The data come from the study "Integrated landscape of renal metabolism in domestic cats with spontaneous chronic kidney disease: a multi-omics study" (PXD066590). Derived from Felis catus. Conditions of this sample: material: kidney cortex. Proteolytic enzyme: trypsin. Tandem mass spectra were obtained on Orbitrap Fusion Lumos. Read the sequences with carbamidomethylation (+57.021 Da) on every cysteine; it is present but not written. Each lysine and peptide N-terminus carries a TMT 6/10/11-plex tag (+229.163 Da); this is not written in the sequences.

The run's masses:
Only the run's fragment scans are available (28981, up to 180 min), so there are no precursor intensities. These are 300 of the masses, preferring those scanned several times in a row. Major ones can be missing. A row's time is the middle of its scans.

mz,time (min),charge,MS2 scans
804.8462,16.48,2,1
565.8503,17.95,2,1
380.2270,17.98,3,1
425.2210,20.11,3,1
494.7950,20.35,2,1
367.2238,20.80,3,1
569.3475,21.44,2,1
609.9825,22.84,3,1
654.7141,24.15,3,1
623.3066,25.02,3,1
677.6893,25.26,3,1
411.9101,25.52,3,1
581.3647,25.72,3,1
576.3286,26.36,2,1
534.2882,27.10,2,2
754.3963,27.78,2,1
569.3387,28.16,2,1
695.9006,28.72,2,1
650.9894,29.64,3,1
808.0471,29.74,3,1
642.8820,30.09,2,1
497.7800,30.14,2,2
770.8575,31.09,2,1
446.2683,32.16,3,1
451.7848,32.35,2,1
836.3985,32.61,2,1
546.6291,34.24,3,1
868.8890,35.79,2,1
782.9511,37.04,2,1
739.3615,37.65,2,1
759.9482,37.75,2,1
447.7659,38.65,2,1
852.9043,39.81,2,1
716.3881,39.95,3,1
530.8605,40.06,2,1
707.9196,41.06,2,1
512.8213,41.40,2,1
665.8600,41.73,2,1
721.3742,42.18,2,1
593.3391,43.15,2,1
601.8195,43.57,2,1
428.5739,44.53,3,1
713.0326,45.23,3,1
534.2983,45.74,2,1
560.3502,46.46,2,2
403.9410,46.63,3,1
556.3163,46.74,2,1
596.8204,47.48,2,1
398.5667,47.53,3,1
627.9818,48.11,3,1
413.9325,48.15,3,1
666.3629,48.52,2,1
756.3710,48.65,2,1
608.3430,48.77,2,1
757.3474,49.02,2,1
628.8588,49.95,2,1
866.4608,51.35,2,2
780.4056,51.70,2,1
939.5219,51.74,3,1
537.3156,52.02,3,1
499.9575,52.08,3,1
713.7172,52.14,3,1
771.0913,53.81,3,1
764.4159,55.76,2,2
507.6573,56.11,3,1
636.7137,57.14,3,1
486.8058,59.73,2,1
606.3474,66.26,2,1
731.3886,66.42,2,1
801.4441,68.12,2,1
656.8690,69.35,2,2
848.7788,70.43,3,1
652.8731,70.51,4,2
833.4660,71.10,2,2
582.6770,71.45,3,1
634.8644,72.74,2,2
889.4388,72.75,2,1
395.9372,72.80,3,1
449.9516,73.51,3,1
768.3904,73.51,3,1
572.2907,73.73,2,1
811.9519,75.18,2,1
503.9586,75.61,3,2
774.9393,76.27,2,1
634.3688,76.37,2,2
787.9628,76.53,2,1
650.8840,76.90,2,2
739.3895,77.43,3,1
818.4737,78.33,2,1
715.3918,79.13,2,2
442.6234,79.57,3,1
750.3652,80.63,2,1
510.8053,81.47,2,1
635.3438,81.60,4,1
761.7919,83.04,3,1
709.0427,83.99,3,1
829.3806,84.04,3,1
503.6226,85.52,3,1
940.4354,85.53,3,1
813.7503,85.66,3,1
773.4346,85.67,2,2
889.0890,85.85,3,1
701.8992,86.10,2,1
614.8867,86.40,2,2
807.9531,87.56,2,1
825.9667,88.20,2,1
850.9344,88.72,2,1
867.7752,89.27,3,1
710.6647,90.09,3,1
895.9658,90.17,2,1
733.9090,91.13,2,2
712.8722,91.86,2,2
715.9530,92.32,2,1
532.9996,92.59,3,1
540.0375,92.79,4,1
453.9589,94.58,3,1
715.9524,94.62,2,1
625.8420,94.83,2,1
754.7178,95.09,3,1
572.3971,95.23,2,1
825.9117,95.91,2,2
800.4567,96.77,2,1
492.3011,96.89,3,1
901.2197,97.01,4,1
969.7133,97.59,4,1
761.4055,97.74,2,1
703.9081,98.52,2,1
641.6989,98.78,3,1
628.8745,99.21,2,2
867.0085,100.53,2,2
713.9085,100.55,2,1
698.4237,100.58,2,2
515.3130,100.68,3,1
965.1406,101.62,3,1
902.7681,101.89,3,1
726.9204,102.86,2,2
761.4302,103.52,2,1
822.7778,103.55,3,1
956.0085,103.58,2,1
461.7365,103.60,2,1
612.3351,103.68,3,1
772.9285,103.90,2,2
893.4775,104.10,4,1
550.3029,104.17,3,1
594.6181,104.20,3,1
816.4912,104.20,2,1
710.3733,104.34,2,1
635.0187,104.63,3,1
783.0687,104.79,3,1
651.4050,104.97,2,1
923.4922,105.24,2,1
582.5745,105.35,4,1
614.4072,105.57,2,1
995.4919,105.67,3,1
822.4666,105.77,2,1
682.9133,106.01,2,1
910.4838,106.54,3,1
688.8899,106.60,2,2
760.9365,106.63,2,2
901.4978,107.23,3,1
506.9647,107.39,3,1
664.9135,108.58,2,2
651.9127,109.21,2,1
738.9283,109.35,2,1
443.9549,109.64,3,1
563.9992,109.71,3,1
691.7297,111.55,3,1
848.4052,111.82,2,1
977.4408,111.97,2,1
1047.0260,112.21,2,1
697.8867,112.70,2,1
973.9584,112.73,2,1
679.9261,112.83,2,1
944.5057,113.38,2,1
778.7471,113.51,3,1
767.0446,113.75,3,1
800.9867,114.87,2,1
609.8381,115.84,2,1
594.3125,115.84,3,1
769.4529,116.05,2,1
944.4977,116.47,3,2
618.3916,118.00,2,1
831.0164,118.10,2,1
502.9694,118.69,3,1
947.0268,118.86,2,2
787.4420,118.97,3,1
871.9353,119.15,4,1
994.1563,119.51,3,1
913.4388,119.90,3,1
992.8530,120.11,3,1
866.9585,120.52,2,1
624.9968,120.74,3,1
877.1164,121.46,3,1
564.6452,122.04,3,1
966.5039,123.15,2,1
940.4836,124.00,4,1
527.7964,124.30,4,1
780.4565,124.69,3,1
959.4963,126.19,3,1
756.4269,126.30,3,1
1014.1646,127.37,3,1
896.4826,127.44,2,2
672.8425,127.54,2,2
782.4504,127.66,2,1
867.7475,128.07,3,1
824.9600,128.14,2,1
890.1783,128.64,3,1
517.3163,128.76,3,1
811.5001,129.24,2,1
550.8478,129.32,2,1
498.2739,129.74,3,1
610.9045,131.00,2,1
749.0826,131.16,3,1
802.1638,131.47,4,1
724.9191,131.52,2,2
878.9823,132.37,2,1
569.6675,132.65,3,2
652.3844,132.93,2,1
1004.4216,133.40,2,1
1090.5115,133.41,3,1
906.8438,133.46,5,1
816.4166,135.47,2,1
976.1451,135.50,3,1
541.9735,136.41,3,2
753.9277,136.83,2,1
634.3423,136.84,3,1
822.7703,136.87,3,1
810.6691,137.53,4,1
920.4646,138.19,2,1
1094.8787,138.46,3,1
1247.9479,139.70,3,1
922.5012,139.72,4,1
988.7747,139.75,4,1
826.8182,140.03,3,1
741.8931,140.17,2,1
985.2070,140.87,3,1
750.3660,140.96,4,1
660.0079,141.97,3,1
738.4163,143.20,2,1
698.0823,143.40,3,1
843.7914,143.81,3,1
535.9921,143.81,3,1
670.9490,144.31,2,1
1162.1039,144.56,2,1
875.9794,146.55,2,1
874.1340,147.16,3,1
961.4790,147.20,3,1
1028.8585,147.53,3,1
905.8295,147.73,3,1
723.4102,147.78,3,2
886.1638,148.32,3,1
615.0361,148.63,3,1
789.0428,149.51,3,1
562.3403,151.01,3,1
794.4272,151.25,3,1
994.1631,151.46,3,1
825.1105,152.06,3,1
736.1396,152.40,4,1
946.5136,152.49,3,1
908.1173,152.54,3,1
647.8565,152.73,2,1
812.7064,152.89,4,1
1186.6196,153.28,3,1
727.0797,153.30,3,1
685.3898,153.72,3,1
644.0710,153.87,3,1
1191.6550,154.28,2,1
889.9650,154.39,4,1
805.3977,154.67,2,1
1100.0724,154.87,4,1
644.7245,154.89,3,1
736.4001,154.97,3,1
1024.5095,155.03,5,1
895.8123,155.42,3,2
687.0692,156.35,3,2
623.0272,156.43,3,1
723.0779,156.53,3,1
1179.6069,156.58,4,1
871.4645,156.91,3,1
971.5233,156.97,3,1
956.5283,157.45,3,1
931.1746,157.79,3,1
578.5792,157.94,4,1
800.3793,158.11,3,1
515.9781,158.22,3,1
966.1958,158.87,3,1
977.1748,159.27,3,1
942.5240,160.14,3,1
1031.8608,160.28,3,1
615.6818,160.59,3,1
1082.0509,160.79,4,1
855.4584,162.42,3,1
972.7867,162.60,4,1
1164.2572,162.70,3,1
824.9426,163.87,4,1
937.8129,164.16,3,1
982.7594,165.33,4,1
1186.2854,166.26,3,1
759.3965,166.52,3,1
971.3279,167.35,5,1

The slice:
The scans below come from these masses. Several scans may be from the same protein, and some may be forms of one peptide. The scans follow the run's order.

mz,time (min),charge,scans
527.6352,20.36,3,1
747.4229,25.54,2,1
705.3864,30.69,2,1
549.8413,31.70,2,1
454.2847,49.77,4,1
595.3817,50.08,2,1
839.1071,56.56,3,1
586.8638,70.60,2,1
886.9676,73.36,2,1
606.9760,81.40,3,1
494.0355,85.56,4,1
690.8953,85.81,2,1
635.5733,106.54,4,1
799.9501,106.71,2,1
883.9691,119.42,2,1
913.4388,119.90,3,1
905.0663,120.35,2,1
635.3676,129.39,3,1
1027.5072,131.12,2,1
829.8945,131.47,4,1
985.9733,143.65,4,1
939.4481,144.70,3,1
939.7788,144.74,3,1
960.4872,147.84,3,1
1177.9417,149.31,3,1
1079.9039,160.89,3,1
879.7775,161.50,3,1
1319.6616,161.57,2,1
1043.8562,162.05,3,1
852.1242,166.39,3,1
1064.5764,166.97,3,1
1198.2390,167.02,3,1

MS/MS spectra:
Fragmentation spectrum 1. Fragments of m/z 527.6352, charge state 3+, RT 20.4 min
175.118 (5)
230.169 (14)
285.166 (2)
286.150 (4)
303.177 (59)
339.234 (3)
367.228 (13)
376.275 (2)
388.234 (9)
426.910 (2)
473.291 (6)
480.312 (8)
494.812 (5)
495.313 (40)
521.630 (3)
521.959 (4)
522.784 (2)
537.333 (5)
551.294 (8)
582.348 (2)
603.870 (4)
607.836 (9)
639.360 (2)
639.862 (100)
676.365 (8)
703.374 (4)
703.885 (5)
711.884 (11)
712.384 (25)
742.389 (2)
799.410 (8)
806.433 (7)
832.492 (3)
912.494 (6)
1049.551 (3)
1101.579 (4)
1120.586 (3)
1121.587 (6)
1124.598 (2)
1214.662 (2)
Likeliest peptide: HIGPGDKDQR - 99%
From: Glycine cleavage system P protein (GLDC, A0ABI7X759)
Fragment annotation:
ion	m/z
y1	175.118
whole tag	230.169
y2-H2O	285.166
y2-NH3	286.150
y2	303.177
a1	339.234
b1	367.228
y4++	388.234
internal DK	473.291
b2	480.312
p-H2O+++	521.630
p-NH3+++	521.959
y7++	522.784
b3	537.333
y8++	551.294
b7++	582.348
y9++	607.836
b8++	639.862
b9++	703.885
internal PGDKD	742.389
b6	806.433
y8	1101.579
y9	1214.662

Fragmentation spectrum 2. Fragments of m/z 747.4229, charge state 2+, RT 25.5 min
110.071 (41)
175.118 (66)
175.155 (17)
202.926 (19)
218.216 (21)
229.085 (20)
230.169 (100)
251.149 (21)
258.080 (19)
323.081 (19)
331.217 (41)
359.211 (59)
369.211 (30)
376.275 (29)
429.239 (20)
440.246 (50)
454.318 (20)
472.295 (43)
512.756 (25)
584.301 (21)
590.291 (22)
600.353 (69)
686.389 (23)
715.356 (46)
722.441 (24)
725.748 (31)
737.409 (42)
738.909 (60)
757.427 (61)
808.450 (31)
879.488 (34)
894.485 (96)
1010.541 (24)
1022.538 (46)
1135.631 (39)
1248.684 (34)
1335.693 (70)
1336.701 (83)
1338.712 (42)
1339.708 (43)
Likeliest peptide: ELQHAALGGAAAR - 99%
From: Secretory carrier-associated membrane protein (SCAMP3, A0ABI7WZ06)
Fragment annotation:
ion	m/z
immonium H	110.071
y1	175.118
whole tag	230.169
a1	331.217
b1	359.211
b6++	440.246
b2	472.295
b3	600.353
y8	686.389
b4	737.409
p-NH3++	738.909
y9	757.427
b5	808.450
b6	879.488
y10	894.485
y11	1022.538
y12	1135.631
b11	1248.684

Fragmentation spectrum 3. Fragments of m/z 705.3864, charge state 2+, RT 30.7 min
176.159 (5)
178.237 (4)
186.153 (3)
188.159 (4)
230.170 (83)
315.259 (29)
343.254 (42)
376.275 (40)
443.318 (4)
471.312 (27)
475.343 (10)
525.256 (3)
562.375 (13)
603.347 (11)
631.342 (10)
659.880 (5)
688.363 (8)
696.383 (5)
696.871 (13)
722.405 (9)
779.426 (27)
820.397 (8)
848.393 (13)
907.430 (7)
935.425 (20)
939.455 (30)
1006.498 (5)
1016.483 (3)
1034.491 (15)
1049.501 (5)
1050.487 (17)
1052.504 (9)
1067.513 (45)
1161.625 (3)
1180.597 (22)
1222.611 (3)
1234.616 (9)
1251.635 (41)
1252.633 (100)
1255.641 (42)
Likeliest peptide: IQCGCSVK - 99%
From: Glycine cleavage system P protein (GLDC, A0ABI7X759)
Fragment annotation:
ion	m/z
whole tag	230.170
a1	315.259
b1	343.254
y1	376.275
a2	443.318
b2	471.312
y2	475.343
y7-H2O++	525.256
y3	562.375
a3	603.347
b3	631.342
b4	688.363
p-H2O++	696.383
p-NH3++	696.871
y4	722.405
y5	779.426
a5	820.397
b5	848.393
a6	907.430
b6	935.425
y6	939.455
a7	1006.498
b7-H2O	1016.483
b7	1034.491
y7-H2O	1049.501
y7-NH3	1050.487
y7	1067.513

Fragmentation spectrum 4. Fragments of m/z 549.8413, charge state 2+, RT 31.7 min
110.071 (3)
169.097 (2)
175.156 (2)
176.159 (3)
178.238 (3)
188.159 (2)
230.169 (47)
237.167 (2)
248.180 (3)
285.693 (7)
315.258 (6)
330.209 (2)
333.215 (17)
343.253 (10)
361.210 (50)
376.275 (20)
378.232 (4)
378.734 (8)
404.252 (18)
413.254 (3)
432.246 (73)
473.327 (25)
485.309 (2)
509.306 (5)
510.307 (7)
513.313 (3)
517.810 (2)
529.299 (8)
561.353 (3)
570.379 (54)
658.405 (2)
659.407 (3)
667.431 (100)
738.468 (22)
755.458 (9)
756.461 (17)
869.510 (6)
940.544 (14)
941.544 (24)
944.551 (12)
Likeliest peptide: no reliable match

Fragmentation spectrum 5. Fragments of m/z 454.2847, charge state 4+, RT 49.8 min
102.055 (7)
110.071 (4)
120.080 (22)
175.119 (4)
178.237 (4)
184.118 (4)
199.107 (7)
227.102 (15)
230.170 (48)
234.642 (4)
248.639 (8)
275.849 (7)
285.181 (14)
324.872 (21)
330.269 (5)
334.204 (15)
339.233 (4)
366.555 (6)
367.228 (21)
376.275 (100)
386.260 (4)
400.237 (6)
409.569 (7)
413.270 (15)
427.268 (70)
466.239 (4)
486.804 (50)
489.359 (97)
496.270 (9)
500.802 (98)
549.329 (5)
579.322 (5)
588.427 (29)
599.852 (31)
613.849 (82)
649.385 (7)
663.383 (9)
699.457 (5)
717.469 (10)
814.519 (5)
Likeliest peptide: HEKFPEVLK - 99%
From: Creatine kinase B-type (CKB, A0ABI7XBY7)
Fragment annotation:
ion	m/z
immonium E	102.055
immonium H	110.071
immonium F	120.080
b1++	184.118
internal PE-CO	199.107
internal PE	227.102
whole tag	230.170
b2++	248.639
b3+++	285.181
b4+++	334.204
a1	339.233
b5+++	366.555
b1	367.228
y1	376.275
b6+++	409.569
b3++	427.268
y2	489.359
b2	496.270
b4++	500.802
b5++	549.329
y3	588.427
b6++	613.849
b7++	663.383
y4-H2O	699.457
y4	717.469
y5	814.519

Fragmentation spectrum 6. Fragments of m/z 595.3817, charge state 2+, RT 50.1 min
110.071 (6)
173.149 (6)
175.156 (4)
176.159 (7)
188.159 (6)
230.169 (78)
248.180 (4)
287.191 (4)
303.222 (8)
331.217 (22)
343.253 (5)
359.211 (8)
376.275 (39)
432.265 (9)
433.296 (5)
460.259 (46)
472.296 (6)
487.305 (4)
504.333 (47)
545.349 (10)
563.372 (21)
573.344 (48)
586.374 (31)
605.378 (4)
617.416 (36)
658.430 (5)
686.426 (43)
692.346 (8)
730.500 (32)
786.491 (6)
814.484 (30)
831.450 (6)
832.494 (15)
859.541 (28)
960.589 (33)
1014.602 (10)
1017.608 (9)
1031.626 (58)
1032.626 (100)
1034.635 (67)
Likeliest peptide: no reliable match

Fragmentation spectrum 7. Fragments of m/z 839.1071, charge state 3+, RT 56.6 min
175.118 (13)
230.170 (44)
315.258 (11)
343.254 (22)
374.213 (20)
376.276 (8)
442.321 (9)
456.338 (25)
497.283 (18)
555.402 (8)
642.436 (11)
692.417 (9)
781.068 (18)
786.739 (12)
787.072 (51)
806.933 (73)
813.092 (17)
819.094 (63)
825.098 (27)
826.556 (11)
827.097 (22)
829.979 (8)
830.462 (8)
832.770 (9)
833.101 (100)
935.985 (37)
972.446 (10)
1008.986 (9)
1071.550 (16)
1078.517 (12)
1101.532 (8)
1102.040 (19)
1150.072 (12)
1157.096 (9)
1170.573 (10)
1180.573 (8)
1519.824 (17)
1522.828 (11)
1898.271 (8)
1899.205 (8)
Likeliest peptide: ILVSLATGNREEGGEDRDQAR - 90%
From: Annexin (ANXA6, A0ABI7Y8N5)
Fragment annotation:
ion	m/z
y1	175.118
whole tag	230.170
a1	315.258
b1	343.254
y3	374.213
b2	456.338
b3	555.402
b4	642.436
b6	826.556
p-H2O+++	833.101
b16++	935.985
y18-NH3++	972.446
b18++	1071.550
y20-NH3++	1078.517

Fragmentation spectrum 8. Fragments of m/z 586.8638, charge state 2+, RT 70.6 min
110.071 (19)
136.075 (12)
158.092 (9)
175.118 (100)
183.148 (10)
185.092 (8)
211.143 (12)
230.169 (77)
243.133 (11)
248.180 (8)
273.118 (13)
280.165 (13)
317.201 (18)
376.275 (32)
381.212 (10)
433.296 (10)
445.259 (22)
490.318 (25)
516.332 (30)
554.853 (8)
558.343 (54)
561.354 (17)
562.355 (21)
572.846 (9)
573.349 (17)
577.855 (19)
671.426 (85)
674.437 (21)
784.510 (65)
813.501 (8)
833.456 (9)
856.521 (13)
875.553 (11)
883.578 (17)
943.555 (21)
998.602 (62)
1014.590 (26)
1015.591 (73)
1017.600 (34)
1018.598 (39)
Likeliest peptide: SQLLIVDR - 99%
From: Syntaxin binding protein 2 (STXBP2, A0ABI8ABW8)
Fragment annotation:
ion	m/z
y1-NH3	158.092
y1	175.118
whole tag	230.169
y2-NH3	273.118
b1	317.201
b2	445.259
b3	558.343
p-H2O++	577.855
b4	671.426
b5	784.510
y7	856.521
b6	883.578
b7	998.602

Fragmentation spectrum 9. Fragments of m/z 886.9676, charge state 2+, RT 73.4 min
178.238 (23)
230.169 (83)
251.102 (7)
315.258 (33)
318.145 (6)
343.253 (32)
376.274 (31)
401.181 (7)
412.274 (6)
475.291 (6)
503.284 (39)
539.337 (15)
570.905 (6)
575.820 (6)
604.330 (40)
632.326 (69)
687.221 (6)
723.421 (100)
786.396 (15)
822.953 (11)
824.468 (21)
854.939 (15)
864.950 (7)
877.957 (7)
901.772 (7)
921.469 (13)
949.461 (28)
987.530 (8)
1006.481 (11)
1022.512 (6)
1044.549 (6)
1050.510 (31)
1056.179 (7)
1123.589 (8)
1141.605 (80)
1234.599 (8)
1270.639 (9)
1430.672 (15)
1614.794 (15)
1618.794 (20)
Likeliest peptide: ICEPGYTPSYK - 99%
From: Cathepsin B (CTSB, A0ABI7WT34)
Fragment annotation:
ion	m/z
whole tag	230.169
internal SY	251.102
a1	315.258
internal PGY	318.145
b1	343.253
y1	376.274
a2	475.291
b2	503.284
y2	539.337
a3	604.330
b3	632.326
y4	723.421
b5	786.396
y5	824.468
p-H2O++	877.957
a6	921.469
b6	949.461
y6	987.530
a7	1022.512
y7	1044.549
b7	1050.510
y8-H2O	1123.589
y8	1141.605
b9	1234.599
y9	1270.639
y10	1430.672

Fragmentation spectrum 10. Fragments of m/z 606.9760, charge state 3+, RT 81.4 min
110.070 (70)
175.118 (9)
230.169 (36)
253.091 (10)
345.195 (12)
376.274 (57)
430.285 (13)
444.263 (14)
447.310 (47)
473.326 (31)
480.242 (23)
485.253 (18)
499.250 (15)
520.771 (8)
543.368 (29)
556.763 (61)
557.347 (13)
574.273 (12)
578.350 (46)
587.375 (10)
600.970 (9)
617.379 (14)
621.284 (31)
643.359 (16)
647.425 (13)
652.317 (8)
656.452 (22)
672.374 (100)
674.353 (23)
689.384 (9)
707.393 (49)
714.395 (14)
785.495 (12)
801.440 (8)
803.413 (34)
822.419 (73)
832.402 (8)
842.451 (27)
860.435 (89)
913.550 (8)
Likeliest peptide: DVLDMGHDEMAK - 99%
From: 6-phosphogluconate dehydrogenase, decarboxylating (PGD, A0ABI8A0Y7)
Fragment annotation:
ion	m/z
immonium H	110.070
whole tag	230.169
internal HD	253.091
b1	345.195
y1	376.274
y2-NH3	430.285
b2	444.263
y2	447.310
y6++	480.242
b7++	499.250
b8++	556.763
b3	557.347
y8++	574.273
y3	578.350
p-H2O+++	600.970
b9++	621.284
b4	672.374
y4-H2O	689.384
y4	707.393
b5	803.413
y5	822.419
b6	860.435

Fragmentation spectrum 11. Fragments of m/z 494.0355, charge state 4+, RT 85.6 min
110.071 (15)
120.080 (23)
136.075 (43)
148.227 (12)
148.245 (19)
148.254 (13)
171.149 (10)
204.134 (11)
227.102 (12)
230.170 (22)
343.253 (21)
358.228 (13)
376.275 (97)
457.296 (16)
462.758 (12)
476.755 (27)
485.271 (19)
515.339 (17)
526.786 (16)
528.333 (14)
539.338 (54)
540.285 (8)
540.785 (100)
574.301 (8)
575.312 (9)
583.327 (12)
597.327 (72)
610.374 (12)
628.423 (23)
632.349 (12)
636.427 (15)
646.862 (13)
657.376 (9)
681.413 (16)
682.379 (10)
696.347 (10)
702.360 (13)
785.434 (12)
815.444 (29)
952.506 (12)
Likeliest peptide: TNEQIHQLVAAYK - 99%
From: Annexin (ANXA6, A0ABI7Y8N5)
Fragment annotation:
ion	m/z
immonium H	110.071
immonium Y	136.075
whole tag	230.170
y1	376.275
b6++	476.755
y2	539.338
b7++	540.785
b3	574.301
b8++	597.327
y3	610.374
b9++	646.862
y4	681.413
b10++	682.379
b4	702.360
b5	815.444
b6	952.506

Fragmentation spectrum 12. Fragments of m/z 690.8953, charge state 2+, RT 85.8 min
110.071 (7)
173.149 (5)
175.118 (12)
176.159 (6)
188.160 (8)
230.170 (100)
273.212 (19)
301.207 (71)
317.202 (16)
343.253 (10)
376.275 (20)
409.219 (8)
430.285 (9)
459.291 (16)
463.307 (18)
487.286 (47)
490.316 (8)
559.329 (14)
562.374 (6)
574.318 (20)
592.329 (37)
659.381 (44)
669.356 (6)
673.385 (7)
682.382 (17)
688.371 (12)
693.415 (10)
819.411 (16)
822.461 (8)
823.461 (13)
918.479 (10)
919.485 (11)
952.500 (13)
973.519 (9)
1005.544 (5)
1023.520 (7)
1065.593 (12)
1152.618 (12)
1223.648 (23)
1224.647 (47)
Likeliest peptide: SLEEMVSK - 99%
From: 6-phosphogluconate dehydrogenase, decarboxylating (PGD, A0ABI8A0Y7)
Fragment annotation:
ion	m/z
whole tag	230.170
b1	317.202
y1	376.275
b2	430.285
y2	463.307
b3	559.329
y3	562.374
p-NH3++	682.382
b4	688.371
y4	693.415
b5	819.411
y5	822.461
b6	918.479
b6 isotope	919.485

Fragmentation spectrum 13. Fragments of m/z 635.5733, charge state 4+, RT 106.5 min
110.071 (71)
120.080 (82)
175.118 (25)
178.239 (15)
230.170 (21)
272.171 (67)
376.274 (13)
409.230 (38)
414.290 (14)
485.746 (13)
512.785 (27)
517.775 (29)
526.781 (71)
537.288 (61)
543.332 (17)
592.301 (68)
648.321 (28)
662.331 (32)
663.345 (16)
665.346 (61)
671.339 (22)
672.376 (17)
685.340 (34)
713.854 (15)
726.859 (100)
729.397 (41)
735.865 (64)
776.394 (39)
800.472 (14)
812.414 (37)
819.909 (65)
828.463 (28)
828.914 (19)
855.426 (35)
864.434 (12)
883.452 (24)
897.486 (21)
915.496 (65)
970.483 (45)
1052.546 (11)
Likeliest peptide: AIEEGVSHMWTVSAFQQHPR - 99%
From: Glucosamine-6-phosphate isomerase (GNPDA1, A0ABI8AI95)
Fragment annotation:
ion	m/z
immonium H	110.071
immonium F	120.080
y1	175.118
whole tag	230.170
y2	272.171
y3	409.230
b2	414.290
y8++	485.746
b8-H2O++	517.775
b8++	526.781
y4	537.288
b3	543.332
b9++	592.301
y5-NH3	648.321
y5	665.346
b4	672.376
b10++	685.340
b11-H2O++	726.859
b5	729.397
b11++	735.865
b12-H2O++	776.394
a6	800.472
y6	812.414
b13-H2O++	819.909
b6	828.463
b13++	828.914
b14-H2O++	855.426
b14++	864.434
y7	883.452
b7-H2O	897.486
b7	915.496
y8	970.483
b8	1052.546

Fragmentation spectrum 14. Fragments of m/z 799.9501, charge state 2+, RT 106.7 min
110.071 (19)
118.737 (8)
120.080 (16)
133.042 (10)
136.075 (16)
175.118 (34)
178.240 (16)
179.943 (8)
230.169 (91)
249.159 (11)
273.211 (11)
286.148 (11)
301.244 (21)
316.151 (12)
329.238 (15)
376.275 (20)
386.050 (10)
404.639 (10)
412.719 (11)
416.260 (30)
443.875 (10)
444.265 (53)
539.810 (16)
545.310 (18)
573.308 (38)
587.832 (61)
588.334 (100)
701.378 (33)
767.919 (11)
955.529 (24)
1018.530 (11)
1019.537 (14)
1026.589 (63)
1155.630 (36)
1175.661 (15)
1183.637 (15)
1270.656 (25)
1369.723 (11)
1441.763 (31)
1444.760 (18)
Likeliest peptide: VDEPATLVELQR - 99%
From: ATP synthase mitochondrial F1 complex assembly factor 2 (ATPAF2, A0ABI8ADU1)
Fragment annotation:
ion	m/z
y1	175.118
whole tag	230.169
y2-NH3	286.148
a1	301.244
b1	329.238
y3	416.260
b2	444.265
y4	545.310
b3	573.308
b7	955.529
y9	1026.589
y10	1155.630
b9	1183.637
y11	1270.656

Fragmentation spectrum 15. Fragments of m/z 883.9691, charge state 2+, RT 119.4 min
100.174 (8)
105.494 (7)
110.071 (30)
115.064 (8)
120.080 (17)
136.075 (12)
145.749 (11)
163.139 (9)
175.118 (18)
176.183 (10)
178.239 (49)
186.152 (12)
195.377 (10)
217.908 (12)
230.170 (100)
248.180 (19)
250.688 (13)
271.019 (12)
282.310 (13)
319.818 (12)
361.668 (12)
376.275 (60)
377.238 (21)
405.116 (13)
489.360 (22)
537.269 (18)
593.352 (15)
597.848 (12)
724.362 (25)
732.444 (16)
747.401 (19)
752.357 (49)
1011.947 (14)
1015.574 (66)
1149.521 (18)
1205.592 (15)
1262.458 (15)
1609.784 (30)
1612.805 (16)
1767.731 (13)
Likeliest peptide: FCSQPWNELK - 99%
From: Ectonucleoside triphosphate diphosphohydrolase 1 (ENTPD1, A0ABI7WXF9)
Fragment annotation:
ion	m/z
immonium F	120.080
whole tag	230.170
y1	376.275
b1	377.238
y2	489.360
b2	537.269
a4	724.362
y4	732.444
b4	752.357
y6	1015.574

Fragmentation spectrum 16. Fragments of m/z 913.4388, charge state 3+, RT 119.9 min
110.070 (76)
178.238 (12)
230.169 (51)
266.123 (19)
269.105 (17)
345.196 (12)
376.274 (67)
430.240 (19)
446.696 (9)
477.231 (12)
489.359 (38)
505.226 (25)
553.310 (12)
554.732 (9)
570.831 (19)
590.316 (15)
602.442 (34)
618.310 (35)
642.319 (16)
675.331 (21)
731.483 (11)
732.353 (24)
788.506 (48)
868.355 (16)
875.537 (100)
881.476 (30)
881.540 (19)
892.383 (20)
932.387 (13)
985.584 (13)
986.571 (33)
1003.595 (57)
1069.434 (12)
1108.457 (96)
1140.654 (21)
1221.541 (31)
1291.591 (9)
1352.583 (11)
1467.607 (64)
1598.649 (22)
Likeliest peptide: DCIGGCTDLMDMHQSGELLK - 99%
From: Glutaredoxin-1 (GLRX, A0ABI7WSP4)
Fragment annotation:
ion	m/z
immonium H	110.070
whole tag	230.169
internal HQ	266.123
internal MH	269.105
b1	345.196
y1	376.274
a2	477.231
y2	489.359
b2	505.226
y8++	570.831
a3	590.316
y3	602.442
b3	618.310
b4	675.331
y4	731.483
b5	732.353
y5	788.506
b13++	868.355
y6	875.537
b6	892.383
b14++	932.387
y7-H2O	985.584
y7-NH3	986.571
y7	1003.595
b8	1108.457
y8	1140.654
b9	1221.541
b10	1352.583
b11	1467.607
b12	1598.649

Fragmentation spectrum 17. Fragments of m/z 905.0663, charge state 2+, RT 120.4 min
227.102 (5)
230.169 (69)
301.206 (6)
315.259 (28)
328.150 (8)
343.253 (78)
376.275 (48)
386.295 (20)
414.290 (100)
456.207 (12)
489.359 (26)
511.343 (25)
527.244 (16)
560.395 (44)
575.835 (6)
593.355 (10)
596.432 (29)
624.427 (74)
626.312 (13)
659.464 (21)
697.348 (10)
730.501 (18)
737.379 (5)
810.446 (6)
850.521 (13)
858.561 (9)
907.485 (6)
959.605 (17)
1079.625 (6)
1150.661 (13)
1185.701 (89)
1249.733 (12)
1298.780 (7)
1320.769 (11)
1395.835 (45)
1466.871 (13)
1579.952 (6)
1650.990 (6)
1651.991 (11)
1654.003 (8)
Likeliest peptide: LAPIPETQAVAIK - 99%
From: Podocalyxin (PODXL, A0ABI7WQR9)
Fragment annotation:
ion	m/z
internal PE	227.102
whole tag	230.169
a1	315.259
internal PET	328.150
b1	343.253
y1	376.275
a2	386.295
b2	414.290
internal PETQ	456.207
y2	489.359
b3	511.343
internal PETQA	527.244
y3	560.395
y9++	593.355
a4	596.432
b4	624.427
internal PETQAV	626.312
y4	659.464
y5	730.501
b6	850.521
y6	858.561
y7	959.605
b8	1079.625
b9	1150.661
y9	1185.701
b10	1249.733
y10	1298.780
b11	1320.769
y11	1395.835
y12	1466.871

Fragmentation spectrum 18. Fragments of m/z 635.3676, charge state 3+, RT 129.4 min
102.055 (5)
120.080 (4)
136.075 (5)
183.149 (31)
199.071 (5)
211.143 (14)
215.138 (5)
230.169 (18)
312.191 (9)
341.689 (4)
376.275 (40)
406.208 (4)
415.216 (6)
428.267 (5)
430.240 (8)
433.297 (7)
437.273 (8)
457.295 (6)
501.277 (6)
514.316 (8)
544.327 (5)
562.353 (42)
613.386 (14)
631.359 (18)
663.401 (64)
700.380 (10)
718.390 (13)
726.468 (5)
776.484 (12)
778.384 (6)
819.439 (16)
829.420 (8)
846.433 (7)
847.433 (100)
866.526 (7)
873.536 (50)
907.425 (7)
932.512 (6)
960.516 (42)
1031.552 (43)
Likeliest peptide: LNSSSELAPITWK - 99%
From: Glycine cleavage system P protein (GLDC, A0ABI7X759)
Fragment annotation:
ion	m/z
immonium E	102.055
internal PI-CO	183.149
internal PI	211.143
internal IT	215.138
whole tag	230.169
internal PIT	312.191
y1	376.275
y5-H2O++	428.267
y5++	437.273
b2	457.295
b3	544.327
y2	562.353
b4	631.359
y3	663.401
b5-H2O	700.380
b5	718.390
y4	776.484
a6	819.439
b6-H2O	829.420
b6	847.433
y5	873.536
b7	960.516
b8	1031.552

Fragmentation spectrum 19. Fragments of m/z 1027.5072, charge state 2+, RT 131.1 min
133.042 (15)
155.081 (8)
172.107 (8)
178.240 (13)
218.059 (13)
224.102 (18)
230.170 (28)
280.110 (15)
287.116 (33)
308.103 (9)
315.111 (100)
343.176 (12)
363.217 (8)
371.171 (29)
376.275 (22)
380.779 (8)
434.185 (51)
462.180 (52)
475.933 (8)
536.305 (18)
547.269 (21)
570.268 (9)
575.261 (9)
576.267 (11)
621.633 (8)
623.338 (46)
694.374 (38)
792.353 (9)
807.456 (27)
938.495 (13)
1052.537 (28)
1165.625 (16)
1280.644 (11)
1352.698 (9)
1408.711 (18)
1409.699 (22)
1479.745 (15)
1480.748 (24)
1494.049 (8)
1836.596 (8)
Likeliest peptide: no peptide assigned

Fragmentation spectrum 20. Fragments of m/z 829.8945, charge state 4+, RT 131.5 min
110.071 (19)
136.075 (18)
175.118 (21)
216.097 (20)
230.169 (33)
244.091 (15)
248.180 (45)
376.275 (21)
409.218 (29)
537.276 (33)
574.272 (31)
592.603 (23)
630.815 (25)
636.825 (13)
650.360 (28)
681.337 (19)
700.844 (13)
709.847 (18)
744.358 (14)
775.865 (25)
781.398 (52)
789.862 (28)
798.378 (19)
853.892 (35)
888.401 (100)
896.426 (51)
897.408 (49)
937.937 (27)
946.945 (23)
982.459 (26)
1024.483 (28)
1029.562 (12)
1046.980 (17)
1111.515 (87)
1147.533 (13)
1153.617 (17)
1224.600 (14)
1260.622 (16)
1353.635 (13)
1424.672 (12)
Likeliest peptide: NEFHTSMALTGCQSVAEISQDMIQFSR - 99%
From: FMN hydroxy acid dehydrogenase domain-containing protein (HAO2, A0ABI8A0C7)
Fragment annotation:
ion	m/z
immonium H	110.071
y1	175.118
internal QS	216.097
whole tag	230.169
internal QD	244.091
y3	409.218
y4	537.276
b8++	574.272
b9++	630.815
y5	650.360
b10++	681.337
b11-H2O++	700.844
b11++	709.847
y6	781.398
b12++	789.862
b13++	853.892
b14-H2O++	888.401
y7	896.426
b14++	897.408
b15-H2O++	937.937
b15++	946.945
b16++	982.459
y8	1024.483
b17++	1046.980
y9	1111.515
b8	1147.533
y10	1224.600
b9	1260.622
y11	1353.635
y12	1424.672

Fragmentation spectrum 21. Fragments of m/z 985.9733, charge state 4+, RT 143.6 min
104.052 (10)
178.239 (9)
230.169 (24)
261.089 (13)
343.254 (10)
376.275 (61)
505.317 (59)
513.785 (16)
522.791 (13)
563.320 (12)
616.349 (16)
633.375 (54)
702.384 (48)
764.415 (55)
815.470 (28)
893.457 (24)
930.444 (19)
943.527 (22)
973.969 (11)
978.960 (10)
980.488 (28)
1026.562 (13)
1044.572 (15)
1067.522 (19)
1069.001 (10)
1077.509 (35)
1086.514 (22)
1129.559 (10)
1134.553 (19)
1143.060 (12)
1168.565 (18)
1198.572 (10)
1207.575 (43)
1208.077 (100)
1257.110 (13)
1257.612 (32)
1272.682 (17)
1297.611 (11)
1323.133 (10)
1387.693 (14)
Likeliest peptide: LTEELQTVEN[Deamidated]GYHDNPTLEVMETSSEMQEK - 90%
From: Podocalyxin (PODXL, A0ABI7WQR9)
Fragment annotation:
ion	m/z
immonium M	104.052
whole tag	230.169
internal ME	261.089
b1	343.254
y1	376.275
y2	505.317
y3-NH3	616.349
y3	633.375
b4	702.384
y4	764.415
b5	815.470
y5	893.457
b14++	930.444
b6	943.527
b15-NH3++	978.960
y6	980.488
b7-H2O	1026.562
b7	1044.572
y7	1067.522
b17-H2O++	1077.509
b17++	1086.514
b18-NH3++	1134.553
b18++	1143.060
y8	1168.565
b19-H2O++	1198.572
b19++	1207.575
b19++ isotope	1208.077
b20++	1257.110
b20++ isotope	1257.612
b9	1272.682
y9	1297.611

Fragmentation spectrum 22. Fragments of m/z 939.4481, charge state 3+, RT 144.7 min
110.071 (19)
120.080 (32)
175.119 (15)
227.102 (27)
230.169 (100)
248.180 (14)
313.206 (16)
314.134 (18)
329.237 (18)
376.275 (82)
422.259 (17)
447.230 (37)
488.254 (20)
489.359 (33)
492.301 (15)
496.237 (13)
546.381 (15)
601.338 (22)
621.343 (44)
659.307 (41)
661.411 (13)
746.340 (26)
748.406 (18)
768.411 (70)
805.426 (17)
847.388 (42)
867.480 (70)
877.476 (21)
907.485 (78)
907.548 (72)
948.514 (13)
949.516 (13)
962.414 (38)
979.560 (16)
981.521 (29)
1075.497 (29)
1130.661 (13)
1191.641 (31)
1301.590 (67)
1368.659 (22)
Likeliest peptide: VYEFVNSGAGDFPELDTSPDANSR - 99%
From: IRF tryptophan pentad repeat domain-containing protein (IRF3, A0ABI7ZN67)
Fragment annotation:
ion	m/z
immonium F	120.080
y1	175.119
internal PE	227.102
whole tag	230.169
b1	329.237
y4	447.230
b2	492.301
b3	621.343
y6	659.307
y7	746.340
b4	768.411
y8	847.388
b5	867.480
y9	962.414
b6	981.521
y10	1075.497
y12	1301.590
b11	1368.659

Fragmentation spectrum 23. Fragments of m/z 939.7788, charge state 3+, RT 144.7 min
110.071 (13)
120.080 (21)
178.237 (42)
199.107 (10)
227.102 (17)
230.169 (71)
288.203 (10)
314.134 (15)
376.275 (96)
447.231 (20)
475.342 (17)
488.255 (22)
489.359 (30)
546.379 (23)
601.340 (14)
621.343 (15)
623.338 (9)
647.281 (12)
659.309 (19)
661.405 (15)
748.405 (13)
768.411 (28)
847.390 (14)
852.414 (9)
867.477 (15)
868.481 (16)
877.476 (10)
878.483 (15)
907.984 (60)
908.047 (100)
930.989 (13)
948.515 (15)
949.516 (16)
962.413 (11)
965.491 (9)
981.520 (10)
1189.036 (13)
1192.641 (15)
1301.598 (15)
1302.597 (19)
Likeliest peptide: VYEFVNSGAGDFPELDTSPDANSR with an M+1 precursor - 90%
From: IRF tryptophan pentad repeat domain-containing protein (IRF3, A0ABI7ZN67)
Fragment annotation:
ion	m/z
immonium F	120.080
whole tag	230.169
y4	447.231
b3	621.343
y6	659.309
b4	768.411
y8	847.390
b5	867.477
b5 isotope	868.481
y9	962.413
b6	981.520
y12	1301.598
y12 isotope	1302.597

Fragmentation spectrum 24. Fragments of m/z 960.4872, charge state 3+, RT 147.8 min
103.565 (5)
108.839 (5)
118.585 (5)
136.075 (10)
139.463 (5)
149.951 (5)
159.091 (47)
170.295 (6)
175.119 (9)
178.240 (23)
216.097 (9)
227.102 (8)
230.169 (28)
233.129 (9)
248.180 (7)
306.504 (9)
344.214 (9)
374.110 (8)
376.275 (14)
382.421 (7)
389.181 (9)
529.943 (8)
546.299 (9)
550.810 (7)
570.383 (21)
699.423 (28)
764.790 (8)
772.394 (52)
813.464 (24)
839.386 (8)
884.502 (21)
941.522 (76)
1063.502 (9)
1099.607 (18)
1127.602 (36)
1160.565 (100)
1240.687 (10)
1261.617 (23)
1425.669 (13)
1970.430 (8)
Likeliest peptide: NLLENAGWISQYTPYQPEVSQGR - 99%
From: Glycine cleavage system P protein (GLDC, A0ABI7X759)
Fragment annotation:
ion	m/z
immonium Y	136.075
immonium W	159.091
y1	175.119
internal SQ	216.097
internal PE	227.102
whole tag	230.169
b1	344.214
internal PYQ	389.181
y5	546.299
b3	570.383
b4	699.423
y7	772.394
b5	813.464
b6	884.502
b7	941.522
a8	1099.607
b8	1127.602
y10	1160.565
b9	1240.687
y11	1261.617

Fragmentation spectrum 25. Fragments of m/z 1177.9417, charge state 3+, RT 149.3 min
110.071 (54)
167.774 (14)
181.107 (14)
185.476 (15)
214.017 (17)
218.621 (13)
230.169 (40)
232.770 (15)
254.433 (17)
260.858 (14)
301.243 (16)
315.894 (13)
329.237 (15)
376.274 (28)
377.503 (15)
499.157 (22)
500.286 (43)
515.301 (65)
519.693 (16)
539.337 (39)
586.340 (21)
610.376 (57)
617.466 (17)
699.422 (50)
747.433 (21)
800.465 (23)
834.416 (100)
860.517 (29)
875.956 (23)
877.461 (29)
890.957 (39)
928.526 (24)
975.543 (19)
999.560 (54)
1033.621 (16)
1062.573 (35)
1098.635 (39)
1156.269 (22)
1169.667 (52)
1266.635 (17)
Likeliest peptide: VADALTQAVAHMDDLPTAM[Oxidation]SALSDLHAYK with an M+2 precursor - 95%
From: Hemoglobin subunit alpha (HBA, P07405) (or a close relative)
Fragment annotation:
ion	m/z
immonium H	110.071
whole tag	230.169
a1	301.243
b1	329.237
y1	376.274
internal HMDD	499.157
b3	515.301
y2	539.337
b4	586.340
y3	610.376
b5	699.422
y4	747.433
b6	800.465
b14++	834.416
y5	860.517
b15++	890.957
b7	928.526
y6	975.543
b8	999.560
y7	1062.573
b9	1098.635
b10	1169.667

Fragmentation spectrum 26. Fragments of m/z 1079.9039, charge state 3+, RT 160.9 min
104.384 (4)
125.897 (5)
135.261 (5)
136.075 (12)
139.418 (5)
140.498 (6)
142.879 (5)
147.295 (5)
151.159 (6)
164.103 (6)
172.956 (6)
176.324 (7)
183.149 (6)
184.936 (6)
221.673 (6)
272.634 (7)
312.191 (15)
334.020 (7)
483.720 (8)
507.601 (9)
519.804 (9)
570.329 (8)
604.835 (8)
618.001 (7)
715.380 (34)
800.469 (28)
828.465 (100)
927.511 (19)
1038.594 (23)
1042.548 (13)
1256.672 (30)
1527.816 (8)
Likeliest peptide: ALDEGIPITSASYYATVTLDQVQHIFR - 90%
From: Queuosine 5'-phosphate N-glycosylase/hydrolase (C9orf64, A0ABI7WK26)
Fragment annotation:
ion	m/z
immonium Y	136.075
internal PIT	312.191
b5	715.380
a6	800.469
b6	828.465
y7	927.511
b8	1038.594
y8	1042.548
y10	1256.672
y13	1527.816

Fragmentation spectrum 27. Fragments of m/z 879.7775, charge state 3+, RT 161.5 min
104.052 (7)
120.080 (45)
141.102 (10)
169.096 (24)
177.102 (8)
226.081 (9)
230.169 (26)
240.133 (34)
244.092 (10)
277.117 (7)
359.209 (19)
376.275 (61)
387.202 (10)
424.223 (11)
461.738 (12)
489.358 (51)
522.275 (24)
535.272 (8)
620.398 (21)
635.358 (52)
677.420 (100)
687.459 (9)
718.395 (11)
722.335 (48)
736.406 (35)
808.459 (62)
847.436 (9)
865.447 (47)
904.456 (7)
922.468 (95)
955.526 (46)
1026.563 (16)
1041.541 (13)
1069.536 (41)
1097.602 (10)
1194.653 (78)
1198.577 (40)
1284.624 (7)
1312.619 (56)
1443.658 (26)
Likeliest peptide: EYITEGFENMPAAFMGMLK - 99%
From: Prostaglandin reductase 1 (PTGR1, A0ABI7WHF4)
Fragment annotation:
ion	m/z
immonium M	104.052
immonium F	120.080
internal PA-CO	141.102
internal PA	169.096
internal EN-H2O	226.081
whole tag	230.169
internal PAA	240.133
internal EN	244.092
internal FE	277.117
b1	359.209
y1	376.275
internal PAAF	387.202
y2	489.358
b2	522.275
y3	620.398
b3	635.358
y4	677.420
b4-H2O	718.395
b4	736.406
y5	808.459
b5-H2O	847.436
b5	865.447
b6-H2O	904.456
b6	922.468
y6	955.526
y7	1026.563
a7	1041.541
b7	1069.536
y8	1097.602
y9	1194.653
b8	1198.577
a9	1284.624
b9	1312.619
b10	1443.658

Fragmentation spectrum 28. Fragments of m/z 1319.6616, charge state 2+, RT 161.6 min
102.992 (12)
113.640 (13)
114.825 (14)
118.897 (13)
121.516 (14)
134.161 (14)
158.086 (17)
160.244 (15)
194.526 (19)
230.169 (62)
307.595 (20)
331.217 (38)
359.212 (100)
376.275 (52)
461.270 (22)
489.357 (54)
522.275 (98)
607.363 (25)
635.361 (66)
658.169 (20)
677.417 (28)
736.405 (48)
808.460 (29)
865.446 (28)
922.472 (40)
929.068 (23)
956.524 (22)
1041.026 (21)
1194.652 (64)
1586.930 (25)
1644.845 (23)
Likeliest peptide: EYITEGFENMPAAFMGMLK with an M+1 precursor - 99%
From: Prostaglandin reductase 1 (PTGR1, A0ABI7WHF4)
Fragment annotation:
ion	m/z
whole tag	230.169
a1	331.217
b1	359.212
y1	376.275
y2	489.357
b2	522.275
a3	607.363
b3	635.361
y4	677.417
b4	736.405
y5	808.460
b5	865.446
b6	922.472
y9	1194.652

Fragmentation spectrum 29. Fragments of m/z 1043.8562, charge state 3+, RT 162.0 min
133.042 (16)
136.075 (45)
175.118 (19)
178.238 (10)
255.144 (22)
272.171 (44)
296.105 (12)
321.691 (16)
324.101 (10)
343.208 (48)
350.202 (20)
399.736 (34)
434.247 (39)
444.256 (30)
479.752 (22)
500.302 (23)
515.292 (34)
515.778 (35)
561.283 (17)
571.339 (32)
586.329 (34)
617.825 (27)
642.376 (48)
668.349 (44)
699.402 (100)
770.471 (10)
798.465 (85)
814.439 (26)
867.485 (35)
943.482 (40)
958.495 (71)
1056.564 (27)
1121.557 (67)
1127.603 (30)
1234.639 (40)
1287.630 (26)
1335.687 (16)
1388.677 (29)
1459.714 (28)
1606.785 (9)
Likeliest peptide: AAQAAGVCYITSTFATCALEDIAATAPR - 98%
From: FMN hydroxy acid dehydrogenase domain-containing protein (HAO2, A0ABI8A0C7)
Fragment annotation:
ion	m/z
immonium C(cam)	133.042
immonium Y	136.075
y1	175.118
y2-NH3	255.144
y2	272.171
internal CY-CO	296.105
internal CY	324.101
y3	343.208
y4	444.256
b3	500.302
y5	515.292
b4	571.339
y6	586.329
b5	642.376
b6	699.402
a7	770.471
b7	798.465
y8	814.439
y9	943.482
b8	958.495
y10	1056.564
b9	1121.557
y11	1127.603
b10	1234.639
y12	1287.630
b11	1335.687
y13	1388.677
y14	1459.714
y15	1606.785

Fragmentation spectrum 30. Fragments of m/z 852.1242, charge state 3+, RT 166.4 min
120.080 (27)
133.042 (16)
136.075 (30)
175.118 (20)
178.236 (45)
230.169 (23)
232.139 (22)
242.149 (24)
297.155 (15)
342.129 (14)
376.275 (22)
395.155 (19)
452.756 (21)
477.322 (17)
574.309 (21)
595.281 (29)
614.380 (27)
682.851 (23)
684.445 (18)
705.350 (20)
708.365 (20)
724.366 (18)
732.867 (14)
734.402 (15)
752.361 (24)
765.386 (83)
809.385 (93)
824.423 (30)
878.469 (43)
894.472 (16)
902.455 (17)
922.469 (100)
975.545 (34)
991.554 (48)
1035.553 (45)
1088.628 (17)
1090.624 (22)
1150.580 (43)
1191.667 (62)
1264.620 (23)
Likeliest peptide: EYTEGLLDNVTVLIGIAYEGR - 99%
From: 3'(2'),5'-bisphosphate nucleotidase 1 (BPNT1, A0ABI7W311)
Fragment annotation:
ion	m/z
immonium Y	136.075
y1	175.118
whole tag	230.169
y2	232.139
internal GIA	242.149
y5	595.281
y6	708.365
a4	724.366
b4	752.361
y7	765.386
b5	809.385
y8	878.469
a6	894.472
b6	922.469
y9	991.554
b7	1035.553
y10	1090.624
b8	1150.580
y11	1191.667
b9	1264.620

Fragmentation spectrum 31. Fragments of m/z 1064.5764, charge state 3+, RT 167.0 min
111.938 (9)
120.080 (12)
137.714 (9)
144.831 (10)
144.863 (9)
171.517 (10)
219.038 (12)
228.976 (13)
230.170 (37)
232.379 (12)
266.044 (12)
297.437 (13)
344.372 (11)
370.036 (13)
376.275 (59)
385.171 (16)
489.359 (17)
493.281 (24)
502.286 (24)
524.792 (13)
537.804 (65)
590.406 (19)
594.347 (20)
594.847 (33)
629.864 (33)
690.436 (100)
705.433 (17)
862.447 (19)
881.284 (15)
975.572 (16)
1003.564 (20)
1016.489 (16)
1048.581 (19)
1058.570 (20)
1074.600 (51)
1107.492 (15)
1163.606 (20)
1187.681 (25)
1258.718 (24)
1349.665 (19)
Likeliest peptide: LFTVPSEALAIAVATEWDSQQDTIK - 99%
From: ATP synthase mitochondrial F1 complex assembly factor 2 (ATPAF2, A0ABI8ADU1)
Fragment annotation:
ion	m/z
immonium F	120.080
whole tag	230.170
y1	376.275
internal PSEA	385.171
y2	489.359
y7++	524.792
y3	590.406
b4	690.436
y4	705.433
a7	975.572
b7	1003.564
y7	1048.581
p-H2O+++	1058.570
b8	1074.600
y8	1163.606
b9	1187.681
b10	1258.718

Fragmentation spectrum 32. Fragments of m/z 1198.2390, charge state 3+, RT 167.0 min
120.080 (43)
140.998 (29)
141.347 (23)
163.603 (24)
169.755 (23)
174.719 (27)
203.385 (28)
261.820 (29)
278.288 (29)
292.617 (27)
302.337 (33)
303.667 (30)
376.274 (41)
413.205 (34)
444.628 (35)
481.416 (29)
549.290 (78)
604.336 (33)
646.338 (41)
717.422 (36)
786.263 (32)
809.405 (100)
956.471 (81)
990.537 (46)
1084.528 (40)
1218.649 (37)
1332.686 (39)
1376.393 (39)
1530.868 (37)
Likeliest peptide: TSMPYFQMSPIDSSICWNDLSWLQSITR - 90%
From: FMN hydroxy acid dehydrogenase domain-containing protein (HAO2, A0ABI8A0C7)
Fragment annotation:
ion	m/z
immonium F	120.080
internal SPID	413.205
b3	549.290
y5	604.336
b4	646.338
y6	717.422
b5	809.405
b6	956.471
y8	990.537
b7	1084.528
y10	1218.649
y11	1332.686

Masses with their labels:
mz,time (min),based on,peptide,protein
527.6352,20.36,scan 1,HIGPGDKDQR,GLDC
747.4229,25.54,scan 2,ELQHAALGGAAAR,SCAMP3
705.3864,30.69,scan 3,IQCGCSVK,GLDC
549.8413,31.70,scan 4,unknown,-
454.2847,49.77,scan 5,HEKFPEVLK,CKB
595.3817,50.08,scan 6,unknown,-
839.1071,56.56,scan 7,ILVSLATGNREEGGEDRDQAR,ANXA6
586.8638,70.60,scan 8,SQLLIVDR,STXBP2
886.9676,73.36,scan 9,ICEPGYTPSYK,CTSB
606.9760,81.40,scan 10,DVLDMGHDEMAK,PGD
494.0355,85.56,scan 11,TNEQIHQLVAAYK,ANXA6
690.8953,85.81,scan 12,SLEEMVSK,PGD
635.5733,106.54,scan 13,AIEEGVSHMWTVSAFQQHPR,GNPDA1
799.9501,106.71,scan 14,VDEPATLVELQR,ATPAF2
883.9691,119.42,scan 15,FCSQPWNELK,ENTPD1
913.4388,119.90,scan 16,DCIGGCTDLMDMHQSGELLK,GLRX
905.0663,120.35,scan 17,LAPIPETQAVAIK,PODXL
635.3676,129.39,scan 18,LNSSSELAPITWK,GLDC
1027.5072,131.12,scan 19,unknown,-
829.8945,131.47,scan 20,NEFHTSMALTGCQSVAEISQDMIQFSR,HAO2
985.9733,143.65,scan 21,LTEELQTVEN[Deamidated]GYHDNPTLEVMETSSEMQEK,PODXL
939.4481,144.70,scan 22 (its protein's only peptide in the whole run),VYEFVNSGAGDFPELDTSPDANSR,IRF3 (rests on one peptide)
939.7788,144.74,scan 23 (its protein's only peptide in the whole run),VYEFVNSGAGDFPELDTSPDANSR with an M+1 precursor,IRF3 (rests on one peptide)
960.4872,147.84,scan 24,NLLENAGWISQYTPYQPEVSQGR,GLDC
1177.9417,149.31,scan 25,VADALTQAVAHMDDLPTAM[Oxidation]SALSDLHAYK with an M+2 precursor,HBA (or a close relative)
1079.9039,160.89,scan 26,ALDEGIPITSASYYATVTLDQVQHIFR,C9orf64
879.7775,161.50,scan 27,EYITEGFENMPAAFMGMLK,PTGR1
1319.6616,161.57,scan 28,EYITEGFENMPAAFMGMLK with an M+1 precursor,PTGR1
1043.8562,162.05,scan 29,AAQAAGVCYITSTFATCALEDIAATAPR,HAO2
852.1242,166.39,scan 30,EYTEGLLDNVTVLIGIAYEGR,BPNT1
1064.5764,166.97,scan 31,LFTVPSEALAIAVATEWDSQQDTIK,ATPAF2
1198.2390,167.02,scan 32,TSMPYFQMSPIDSSICWNDLSWLQSITR,HAO2

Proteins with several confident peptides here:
- Scans 1, 3, 18 and 24: 4 peptides of Glycine cleavage system P protein (GLDC, A0ABI7X759). These scans cover residues 66-75, 149-171, 439-446 and 561-573 of its 1019 residues.
- Scans 7 and 11: 2 peptides of Annexin (ANXA6, A0ABI7Y8N5). These scans cover residues 190-202 and 567-587 of its 734 residues.
- Scans 10 and 12: 2 peptides of 6-phosphogluconate dehydrogenase, decarboxylating (PGD, A0ABI8A0Y7). These scans cover residues 57-64 and 207-218 of its 483 residues.
- Scans 14 and 31: 2 peptides of ATP synthase mitochondrial F1 complex assembly factor 2 (ATPAF2, A0ABI8ADU1). These scans cover residues 187-211 and 253-264 of its 398 residues.
- Scans 17 and 21: 2 peptides of Podocalyxin (PODXL, A0ABI7WQR9). These scans cover residues 419-431 and 516-545 of its 578 residues.
- Scans 20, 29 and 32: 3 peptides of FMN hydroxy acid dehydrogenase domain-containing protein (HAO2, A0ABI8A0C7). These scans cover residues 118-145, 214-241 and 349-375 of its 376 residues.